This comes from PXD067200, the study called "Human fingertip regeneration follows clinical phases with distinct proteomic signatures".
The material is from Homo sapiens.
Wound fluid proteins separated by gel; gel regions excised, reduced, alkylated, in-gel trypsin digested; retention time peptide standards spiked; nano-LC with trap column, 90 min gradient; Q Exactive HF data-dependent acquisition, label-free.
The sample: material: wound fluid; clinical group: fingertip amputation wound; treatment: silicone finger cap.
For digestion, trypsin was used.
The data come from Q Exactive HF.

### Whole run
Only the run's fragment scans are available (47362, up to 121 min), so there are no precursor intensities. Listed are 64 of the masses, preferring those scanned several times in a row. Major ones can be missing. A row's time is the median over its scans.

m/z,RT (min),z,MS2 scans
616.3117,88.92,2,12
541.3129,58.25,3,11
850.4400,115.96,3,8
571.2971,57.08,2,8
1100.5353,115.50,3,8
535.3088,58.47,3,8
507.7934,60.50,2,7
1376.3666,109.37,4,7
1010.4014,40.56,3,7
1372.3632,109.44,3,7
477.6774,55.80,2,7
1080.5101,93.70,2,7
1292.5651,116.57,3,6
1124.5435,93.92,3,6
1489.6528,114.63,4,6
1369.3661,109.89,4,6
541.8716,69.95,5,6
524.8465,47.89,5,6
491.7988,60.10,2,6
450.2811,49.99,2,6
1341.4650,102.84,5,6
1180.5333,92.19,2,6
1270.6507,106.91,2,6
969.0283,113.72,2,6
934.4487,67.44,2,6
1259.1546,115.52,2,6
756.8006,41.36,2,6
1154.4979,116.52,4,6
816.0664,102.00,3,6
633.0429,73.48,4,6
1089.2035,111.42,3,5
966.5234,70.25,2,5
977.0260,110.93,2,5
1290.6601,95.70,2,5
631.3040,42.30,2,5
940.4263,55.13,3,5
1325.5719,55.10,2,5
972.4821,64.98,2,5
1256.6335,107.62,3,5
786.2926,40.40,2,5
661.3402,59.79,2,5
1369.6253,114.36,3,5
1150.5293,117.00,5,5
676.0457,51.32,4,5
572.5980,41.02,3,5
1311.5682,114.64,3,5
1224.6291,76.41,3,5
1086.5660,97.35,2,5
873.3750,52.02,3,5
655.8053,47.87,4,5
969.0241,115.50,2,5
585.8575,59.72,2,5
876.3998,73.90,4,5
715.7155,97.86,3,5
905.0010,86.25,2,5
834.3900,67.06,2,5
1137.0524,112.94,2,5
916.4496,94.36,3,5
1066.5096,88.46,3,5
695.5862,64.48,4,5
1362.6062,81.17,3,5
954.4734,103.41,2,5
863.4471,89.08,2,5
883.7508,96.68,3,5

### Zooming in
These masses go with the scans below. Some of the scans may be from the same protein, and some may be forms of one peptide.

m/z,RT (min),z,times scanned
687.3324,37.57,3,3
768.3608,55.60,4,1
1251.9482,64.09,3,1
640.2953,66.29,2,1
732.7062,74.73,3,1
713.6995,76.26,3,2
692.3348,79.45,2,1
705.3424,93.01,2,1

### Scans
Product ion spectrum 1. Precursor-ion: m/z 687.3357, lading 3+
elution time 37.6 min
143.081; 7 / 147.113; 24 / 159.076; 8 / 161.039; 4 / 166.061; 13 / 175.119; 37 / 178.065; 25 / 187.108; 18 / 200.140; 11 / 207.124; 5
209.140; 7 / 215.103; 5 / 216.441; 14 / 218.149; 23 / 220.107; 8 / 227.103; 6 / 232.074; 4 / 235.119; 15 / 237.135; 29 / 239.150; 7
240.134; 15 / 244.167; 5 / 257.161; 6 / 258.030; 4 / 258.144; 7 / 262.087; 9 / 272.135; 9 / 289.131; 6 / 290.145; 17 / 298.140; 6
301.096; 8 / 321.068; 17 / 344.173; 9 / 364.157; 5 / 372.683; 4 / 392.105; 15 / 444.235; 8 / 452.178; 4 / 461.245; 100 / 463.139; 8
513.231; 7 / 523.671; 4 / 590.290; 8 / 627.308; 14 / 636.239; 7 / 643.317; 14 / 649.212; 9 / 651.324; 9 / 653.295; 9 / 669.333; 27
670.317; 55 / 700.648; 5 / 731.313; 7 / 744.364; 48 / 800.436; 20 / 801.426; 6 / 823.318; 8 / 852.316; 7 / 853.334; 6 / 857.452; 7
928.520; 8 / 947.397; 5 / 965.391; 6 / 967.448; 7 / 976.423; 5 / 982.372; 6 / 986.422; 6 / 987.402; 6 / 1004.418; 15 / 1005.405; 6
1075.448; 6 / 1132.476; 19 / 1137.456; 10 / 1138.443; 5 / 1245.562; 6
First choice: unassigned

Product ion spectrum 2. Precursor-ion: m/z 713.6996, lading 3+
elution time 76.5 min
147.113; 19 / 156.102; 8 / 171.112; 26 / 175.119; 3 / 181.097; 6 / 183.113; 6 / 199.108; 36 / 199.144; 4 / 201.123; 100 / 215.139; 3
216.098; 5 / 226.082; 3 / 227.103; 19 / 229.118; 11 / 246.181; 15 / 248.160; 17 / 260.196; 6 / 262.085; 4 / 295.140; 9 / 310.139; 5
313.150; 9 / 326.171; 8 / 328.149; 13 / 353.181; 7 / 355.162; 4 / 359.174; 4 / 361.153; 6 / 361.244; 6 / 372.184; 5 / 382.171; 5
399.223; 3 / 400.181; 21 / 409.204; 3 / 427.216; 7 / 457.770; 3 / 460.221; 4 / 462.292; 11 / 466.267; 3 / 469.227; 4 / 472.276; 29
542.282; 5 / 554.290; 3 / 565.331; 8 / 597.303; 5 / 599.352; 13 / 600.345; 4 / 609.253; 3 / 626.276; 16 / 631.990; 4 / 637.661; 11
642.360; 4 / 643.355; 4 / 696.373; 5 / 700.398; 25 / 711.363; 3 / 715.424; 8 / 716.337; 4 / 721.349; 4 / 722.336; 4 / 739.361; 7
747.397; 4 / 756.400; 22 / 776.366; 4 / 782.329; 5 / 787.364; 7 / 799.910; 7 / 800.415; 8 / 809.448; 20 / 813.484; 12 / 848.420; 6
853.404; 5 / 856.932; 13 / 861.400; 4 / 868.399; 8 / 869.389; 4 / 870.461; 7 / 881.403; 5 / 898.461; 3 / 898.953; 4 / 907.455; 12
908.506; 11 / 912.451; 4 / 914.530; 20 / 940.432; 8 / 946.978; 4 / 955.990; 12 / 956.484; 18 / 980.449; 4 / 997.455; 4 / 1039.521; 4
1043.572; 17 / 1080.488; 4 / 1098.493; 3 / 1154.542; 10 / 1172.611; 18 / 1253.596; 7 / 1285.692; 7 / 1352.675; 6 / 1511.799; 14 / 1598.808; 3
First choice: DIPTNSPELEETLTHTITK, 99%
Protein: Kininogen-1 (KNG1, P01042)
Fragment matches: 147.113 (y1), 248.160 (y2), 361.244 (y3), 462.292 (y4), 599.352 (y5), 700.398 (y6), 813.484 (y7), 914.530 (y8), 457.770 (y8++), 1043.572 (y9), 1172.611 (y10), 1285.692 (y11), 643.355 (y11++), 1511.799 (y13), 756.400 (y13++), 1598.808 (y14), 799.910 (y14++), 856.932 (y15++), 907.455 (y16++), 955.990 (y17++), 637.661 (y17+++), 229.118 (b2), 326.171 (b3), 427.216 (b4), 747.397 (y13-H2O++), 848.420 (y15-NH3++), 898.461 (y16-H2O++), 898.953 (y16-NH3++), 946.978 (y17-H2O++), 409.204 (b4-H2O), 881.403 (b16-NH3++), 201.123 (a2), 399.223 (a4), 171.112 (int PT-CO), 181.097 (int PT-H2O), 199.108 (int PT), 215.139 (int TL), 216.098 (int TN), 227.103 (int PE), 295.140 (int PTN-H2O), 313.150 (int PTN), 400.181 (int PTNS), 469.227 (int PELE), 626.276 (int PTNSPE), 800.415 (y14++ isotope), 956.484 (y17++ isotope)

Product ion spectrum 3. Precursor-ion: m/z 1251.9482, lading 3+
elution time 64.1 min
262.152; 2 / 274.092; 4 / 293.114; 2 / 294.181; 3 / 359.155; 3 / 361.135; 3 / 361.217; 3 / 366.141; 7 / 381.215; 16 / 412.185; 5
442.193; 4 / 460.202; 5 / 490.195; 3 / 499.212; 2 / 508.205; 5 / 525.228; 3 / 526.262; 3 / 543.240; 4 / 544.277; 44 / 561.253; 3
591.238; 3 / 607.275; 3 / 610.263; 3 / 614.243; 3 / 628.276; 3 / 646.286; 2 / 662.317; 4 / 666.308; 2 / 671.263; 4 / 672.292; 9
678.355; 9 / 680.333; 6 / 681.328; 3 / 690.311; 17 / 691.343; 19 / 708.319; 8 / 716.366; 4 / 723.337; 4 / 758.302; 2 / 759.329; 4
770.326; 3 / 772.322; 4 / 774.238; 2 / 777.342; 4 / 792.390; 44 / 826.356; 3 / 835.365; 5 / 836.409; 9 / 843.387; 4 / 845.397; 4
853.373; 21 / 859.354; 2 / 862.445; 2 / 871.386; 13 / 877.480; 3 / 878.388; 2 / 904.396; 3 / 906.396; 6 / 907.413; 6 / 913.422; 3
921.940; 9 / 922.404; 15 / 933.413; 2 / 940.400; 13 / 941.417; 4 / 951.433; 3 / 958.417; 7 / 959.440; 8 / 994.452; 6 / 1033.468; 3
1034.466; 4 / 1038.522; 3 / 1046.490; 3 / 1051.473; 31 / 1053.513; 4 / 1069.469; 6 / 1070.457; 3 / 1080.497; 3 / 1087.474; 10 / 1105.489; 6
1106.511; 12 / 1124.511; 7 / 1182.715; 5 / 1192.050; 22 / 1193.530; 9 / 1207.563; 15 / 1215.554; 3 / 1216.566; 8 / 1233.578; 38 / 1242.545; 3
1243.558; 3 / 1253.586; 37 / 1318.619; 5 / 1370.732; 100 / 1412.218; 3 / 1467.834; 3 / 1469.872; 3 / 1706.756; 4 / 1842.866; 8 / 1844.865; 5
First choice: YNSQNQSNNQFVLYRITEATKTVGSDTFYSFK picked at isotope +3, 75% or YN(+0.98)SQNQSNNQFVLYRITEATKTVGSDTFYSFK picked at isotope +2, 5%
Either deamidation, or the instrument picked a heavier isotope.
Protein: Kininogen-1 (KNG1, P01042), if the peptide is right
Fragment matches under the best match: 294.181 (y2), 381.215 (y3), 544.277 (y4), 691.343 (y5), 792.390 (y6), 907.413 (y7), 994.452 (y8), 1051.473 (y9), 526.262 (y4-H2O), 1033.468 (y9-H2O), 1233.578 (y11-H2O), 359.155 (int VGSD), 361.135 (int GSDT), 412.185 (int TFY), 1034.466 (y9-H2O isotope)

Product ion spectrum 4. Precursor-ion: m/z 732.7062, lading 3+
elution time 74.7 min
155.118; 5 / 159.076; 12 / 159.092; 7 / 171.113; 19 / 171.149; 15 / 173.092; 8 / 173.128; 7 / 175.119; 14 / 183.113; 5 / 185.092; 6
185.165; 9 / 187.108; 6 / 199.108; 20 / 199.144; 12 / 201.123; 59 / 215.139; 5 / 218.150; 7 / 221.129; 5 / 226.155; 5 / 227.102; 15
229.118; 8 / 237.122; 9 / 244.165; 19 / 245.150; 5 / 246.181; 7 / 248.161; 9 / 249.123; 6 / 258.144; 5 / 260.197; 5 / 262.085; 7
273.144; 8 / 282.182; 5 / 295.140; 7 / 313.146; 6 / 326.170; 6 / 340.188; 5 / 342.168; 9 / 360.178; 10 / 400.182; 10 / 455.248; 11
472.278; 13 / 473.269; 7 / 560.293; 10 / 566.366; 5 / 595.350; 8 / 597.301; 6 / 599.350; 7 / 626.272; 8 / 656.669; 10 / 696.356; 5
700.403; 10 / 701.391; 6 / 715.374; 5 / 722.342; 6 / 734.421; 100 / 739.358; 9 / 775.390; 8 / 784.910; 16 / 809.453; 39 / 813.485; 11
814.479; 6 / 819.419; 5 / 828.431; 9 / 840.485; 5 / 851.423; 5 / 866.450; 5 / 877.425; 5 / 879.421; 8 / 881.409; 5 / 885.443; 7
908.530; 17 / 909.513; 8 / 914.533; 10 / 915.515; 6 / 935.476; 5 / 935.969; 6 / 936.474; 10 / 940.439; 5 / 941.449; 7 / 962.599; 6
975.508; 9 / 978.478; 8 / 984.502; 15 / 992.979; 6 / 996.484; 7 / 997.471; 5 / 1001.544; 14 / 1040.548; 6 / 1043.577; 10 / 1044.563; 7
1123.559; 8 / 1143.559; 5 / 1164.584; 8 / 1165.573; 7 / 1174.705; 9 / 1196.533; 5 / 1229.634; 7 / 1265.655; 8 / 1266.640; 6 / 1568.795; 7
Relative to scan 2, the neutral mass is about 57.02 Da heavier. Shared peaks include that scan's b2, b3, y2, y5, y6, y7, y8 and y9. Shifted by that mass, divided by the ion's charge: that scan's y10 to 1229.634, y13 to 1568.795, y13++ to 784.910, y14++ to 828.431, y15++ to 885.443.
First choice: DIPTNSPELE(+57.02)ETLTHTITK, 75% or DIPTNSPELEE(+57.02)TLTHTITK, 5%
The site of the modification is ambiguous.
Protein: Kininogen-1 (KNG1, P01042)
Fragment matches under the best match: 248.161 (y2), 599.350 (y5), 700.403 (y6), 813.485 (y7), 914.533 (y8), 1043.577 (y9), 1229.634 (y10), 1568.795 (y13), 784.910 (y13++), 828.431 (y14++), 885.443 (y15++), 935.969 (y16++), 984.502 (y17++), 656.669 (y17+++), 229.118 (b2), 326.170 (b3), 819.419 (y14-H2O++), 975.508 (y17-H2O++), 201.123 (a2), 340.188 (int PEL), 400.182 (int PTNS), 626.272 (int PTNSPE), 936.474 (y16++ isotope)

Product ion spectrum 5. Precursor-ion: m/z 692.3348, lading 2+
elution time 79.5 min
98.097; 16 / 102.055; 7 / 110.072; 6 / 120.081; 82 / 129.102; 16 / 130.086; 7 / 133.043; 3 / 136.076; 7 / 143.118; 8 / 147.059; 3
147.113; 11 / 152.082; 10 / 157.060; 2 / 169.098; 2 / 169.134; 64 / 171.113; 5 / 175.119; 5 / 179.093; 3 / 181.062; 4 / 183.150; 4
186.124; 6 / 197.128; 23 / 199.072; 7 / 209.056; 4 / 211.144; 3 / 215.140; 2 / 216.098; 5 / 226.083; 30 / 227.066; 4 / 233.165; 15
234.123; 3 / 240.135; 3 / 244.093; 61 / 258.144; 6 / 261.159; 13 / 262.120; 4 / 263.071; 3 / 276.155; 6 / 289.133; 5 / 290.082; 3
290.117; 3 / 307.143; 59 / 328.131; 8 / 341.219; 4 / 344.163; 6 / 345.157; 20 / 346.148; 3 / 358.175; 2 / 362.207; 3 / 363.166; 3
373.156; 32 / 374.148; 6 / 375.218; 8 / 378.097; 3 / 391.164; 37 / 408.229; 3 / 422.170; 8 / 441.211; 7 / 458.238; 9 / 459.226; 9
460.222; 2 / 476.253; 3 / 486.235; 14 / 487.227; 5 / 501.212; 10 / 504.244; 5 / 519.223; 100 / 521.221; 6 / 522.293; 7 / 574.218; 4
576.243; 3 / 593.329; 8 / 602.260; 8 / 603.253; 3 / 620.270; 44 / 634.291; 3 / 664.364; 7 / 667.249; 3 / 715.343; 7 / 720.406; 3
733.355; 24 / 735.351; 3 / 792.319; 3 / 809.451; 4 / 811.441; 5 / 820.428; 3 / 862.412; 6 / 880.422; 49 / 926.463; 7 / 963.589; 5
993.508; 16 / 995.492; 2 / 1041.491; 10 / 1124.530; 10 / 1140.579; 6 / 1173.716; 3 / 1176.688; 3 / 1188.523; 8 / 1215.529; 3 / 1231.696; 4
First choice: ENFLFLTPDC(+57.02)K, 99%
Protein: Kininogen-1 (KNG1, P01042)
Fragment matches: 147.113 (y1), 307.143 (y2), 422.170 (y3), 519.223 (y4), 620.270 (y5), 733.355 (y6), 880.422 (y7), 993.508 (y8), 1140.579 (y9), 244.093 (b2), 391.164 (b3), 504.244 (b4), 129.102 (y1-H2O), 130.086 (y1-NH3), 289.133 (y2-H2O), 290.117 (y2-NH3), 501.212 (y4-H2O), 602.260 (y5-H2O), 715.343 (y6-H2O), 358.175 (y6-H2O++), 862.412 (y7-H2O), 226.083 (b2-H2O), 227.066 (b2-NH3), 486.235 (b4-H2O), 634.291 (b5-NH3), 102.055 (a1), 216.098 (a2), 363.166 (a3), 476.253 (a4), 197.128 (int LT-H2O), 215.140 (int LT), 233.165 (int FL-CO), 234.123 (int NF-CO), 261.159 (int FL), 262.120 (int NF), 362.207 (int FLT), 408.229 (int FLF), 120.081 (immonium F), 133.043 (immonium C(cam))

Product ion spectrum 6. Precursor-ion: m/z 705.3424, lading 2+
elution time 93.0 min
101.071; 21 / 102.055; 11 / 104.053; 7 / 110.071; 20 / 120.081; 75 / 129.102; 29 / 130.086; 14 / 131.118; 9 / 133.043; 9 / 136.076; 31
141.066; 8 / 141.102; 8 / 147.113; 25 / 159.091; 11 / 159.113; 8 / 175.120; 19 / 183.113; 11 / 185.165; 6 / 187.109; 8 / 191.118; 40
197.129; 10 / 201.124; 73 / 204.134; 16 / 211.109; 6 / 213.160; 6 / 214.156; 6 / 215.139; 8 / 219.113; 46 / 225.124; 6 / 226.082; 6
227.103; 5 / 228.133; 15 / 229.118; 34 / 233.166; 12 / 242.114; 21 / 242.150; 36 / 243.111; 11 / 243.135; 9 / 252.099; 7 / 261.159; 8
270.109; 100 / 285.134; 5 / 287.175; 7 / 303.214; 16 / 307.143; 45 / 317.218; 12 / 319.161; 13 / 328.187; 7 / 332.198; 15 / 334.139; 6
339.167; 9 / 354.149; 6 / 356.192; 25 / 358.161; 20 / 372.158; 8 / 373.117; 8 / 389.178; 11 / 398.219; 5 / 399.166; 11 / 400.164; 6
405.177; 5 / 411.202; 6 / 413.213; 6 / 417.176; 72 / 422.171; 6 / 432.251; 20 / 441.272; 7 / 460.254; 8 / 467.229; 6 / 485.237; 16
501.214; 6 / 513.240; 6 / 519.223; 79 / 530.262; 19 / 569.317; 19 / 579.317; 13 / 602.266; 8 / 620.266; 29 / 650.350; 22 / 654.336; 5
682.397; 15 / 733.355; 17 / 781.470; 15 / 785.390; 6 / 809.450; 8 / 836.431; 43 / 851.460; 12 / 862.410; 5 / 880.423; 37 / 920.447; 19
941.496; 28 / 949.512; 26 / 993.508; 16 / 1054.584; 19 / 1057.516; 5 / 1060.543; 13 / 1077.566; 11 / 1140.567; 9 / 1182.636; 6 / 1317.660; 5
Against scan 5, the neutral mass is about 26.02 Da heavier. Shared peaks include scan 5's y2, y3, y4, y5, y6, y7, y8 and y9. Moved by the same mass: that scan's b2 to 270.109, b3 to 417.176, b4 to 530.262.
First choice: (+26.02)-ENFLFLTPDC(+57.02)K, 90%
Protein: Kininogen-1 (KNG1, P01042)
Fragment matches: 147.113 (y1), 307.143 (y2), 422.171 (y3), 519.223 (y4), 620.266 (y5), 733.355 (y6), 880.423 (y7), 993.508 (y8), 1140.567 (y9), 270.109 (b2), 417.176 (b3), 530.262 (b4), 129.102 (y1-H2O), 130.086 (y1-NH3), 501.214 (y4-H2O), 602.266 (y5-H2O), 862.410 (y7-H2O), 252.099 (b2-H2O), 399.166 (b3-H2O), 513.240 (b4-NH3), 242.114 (a2), 389.178 (a3), 373.117 (int PDC(+57.02)), 102.055 (immonium E), 120.081 (immonium F), 133.043 (immonium C(cam))

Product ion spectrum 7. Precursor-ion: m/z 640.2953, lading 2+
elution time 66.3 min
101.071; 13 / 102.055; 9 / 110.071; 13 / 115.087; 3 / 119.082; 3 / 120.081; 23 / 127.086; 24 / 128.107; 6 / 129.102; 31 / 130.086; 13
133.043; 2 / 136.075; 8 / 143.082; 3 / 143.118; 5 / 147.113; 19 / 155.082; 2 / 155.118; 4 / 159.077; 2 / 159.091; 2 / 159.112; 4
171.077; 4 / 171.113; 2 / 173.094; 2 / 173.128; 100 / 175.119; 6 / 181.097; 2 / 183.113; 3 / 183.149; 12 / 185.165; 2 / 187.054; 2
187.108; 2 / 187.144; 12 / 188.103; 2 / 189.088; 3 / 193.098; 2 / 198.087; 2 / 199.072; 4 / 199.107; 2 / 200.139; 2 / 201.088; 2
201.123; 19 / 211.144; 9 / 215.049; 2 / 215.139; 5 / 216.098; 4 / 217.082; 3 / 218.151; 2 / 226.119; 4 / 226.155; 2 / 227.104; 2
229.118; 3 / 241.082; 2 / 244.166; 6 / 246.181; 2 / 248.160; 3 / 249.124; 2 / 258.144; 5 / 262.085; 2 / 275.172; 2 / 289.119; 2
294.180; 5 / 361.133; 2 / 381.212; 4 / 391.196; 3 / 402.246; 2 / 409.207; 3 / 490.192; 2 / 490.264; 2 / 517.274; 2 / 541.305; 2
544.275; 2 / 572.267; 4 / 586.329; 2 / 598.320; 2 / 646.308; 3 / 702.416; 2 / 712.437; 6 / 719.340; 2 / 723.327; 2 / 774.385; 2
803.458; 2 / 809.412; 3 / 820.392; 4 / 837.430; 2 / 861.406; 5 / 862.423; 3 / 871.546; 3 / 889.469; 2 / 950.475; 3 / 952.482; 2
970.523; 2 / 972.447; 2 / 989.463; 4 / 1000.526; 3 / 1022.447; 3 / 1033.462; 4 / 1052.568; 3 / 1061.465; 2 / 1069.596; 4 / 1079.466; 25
First choice: TVGSDTFYS(+27.99)FK, 90%
Protein: Kininogen-1 (KNG1, P01042)
Fragment matches: 147.113 (y1), 294.180 (y2), 409.207 (y3), 572.267 (y4), 719.340 (y5), 820.392 (y6), 1022.447 (y8), 1079.466 (y9), 201.123 (b2), 258.144 (b3), 129.102 (y1-H2O), 130.086 (y1-NH3), 391.196 (y3-H2O), 1061.465 (y9-H2O), 183.113 (b2-H2O), 173.128 (a2), 189.088 (int DT-CO), 199.072 (int DT-H2O), 217.082 (int DT), 249.124 (int TF), 361.133 (int GSDT), 120.081 (immonium F), 136.075 (immonium Y)

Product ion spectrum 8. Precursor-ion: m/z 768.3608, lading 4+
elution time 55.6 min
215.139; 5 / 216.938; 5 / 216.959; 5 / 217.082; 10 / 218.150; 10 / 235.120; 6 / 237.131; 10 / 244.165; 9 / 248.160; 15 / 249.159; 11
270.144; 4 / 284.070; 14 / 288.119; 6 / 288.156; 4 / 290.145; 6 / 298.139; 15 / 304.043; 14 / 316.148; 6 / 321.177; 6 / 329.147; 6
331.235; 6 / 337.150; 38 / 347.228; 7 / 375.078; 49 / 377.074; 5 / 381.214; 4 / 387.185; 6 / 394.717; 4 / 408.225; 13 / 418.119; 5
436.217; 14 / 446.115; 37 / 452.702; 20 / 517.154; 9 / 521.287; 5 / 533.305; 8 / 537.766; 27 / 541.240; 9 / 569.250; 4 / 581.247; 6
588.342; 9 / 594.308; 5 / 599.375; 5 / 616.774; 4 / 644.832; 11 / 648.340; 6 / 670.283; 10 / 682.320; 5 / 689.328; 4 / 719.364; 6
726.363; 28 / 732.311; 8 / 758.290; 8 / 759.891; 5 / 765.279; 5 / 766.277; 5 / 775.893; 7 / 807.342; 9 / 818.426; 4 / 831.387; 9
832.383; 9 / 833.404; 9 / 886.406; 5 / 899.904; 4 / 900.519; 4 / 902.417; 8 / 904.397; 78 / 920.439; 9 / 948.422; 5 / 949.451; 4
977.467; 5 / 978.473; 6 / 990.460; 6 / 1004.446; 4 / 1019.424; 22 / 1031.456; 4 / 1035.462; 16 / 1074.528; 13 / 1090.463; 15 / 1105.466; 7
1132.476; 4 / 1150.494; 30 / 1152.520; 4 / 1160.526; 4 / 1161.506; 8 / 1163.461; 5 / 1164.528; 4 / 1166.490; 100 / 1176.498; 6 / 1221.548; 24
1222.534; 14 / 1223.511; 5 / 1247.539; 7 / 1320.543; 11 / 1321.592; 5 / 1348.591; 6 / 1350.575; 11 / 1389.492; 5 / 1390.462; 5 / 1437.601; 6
First choice: DNSKNTLYLQMGSLRAEDMAVYYC(+57.02)AR picked at isotope +1, 55%
Protein: Immunoglobulin heavy variable 3-64 (IGHV3-64, A0A075B6Q5), if the peptide is right
Fragment matches: 569.250 (y4), 732.311 (y5), 831.387 (y6), 902.417 (y7), 1348.591 (y11), 541.240 (b5-H2O), 832.383 (y6 isotope)

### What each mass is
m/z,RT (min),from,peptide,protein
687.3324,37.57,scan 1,unknown,-
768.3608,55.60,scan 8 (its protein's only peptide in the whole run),DNSKNTLYLQMGSLRAEDMAVYYC(+57.02)AR picked at isotope +1 (uncertain),"IGHV3-64, if the peptide is right (rests on one peptide)"
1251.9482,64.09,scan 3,YNSQNQSNNQFVLYRITEATKTVGSDTFYSFK picked at isotope +3 (uncertain),"KNG1, if the peptide is right"
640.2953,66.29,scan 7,TVGSDTFYS(+27.99)FK,KNG1
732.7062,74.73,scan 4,DIPTNSPELE(+57.02)ETLTHTITK (site uncertain),KNG1
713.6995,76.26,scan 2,DIPTNSPELEETLTHTITK,KNG1
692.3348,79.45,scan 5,ENFLFLTPDC(+57.02)K,KNG1
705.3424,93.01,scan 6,(+26.02)-ENFLFLTPDC(+57.02)K,KNG1

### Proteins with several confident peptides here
- Scans 2, 4, 5, 6 and 7: 3 peptides of Kininogen-1 (KNG1, P01042). These scans cover residues 65-75, 209-219 and 270-288 of its 644 residues. Scan 3 may belong here too.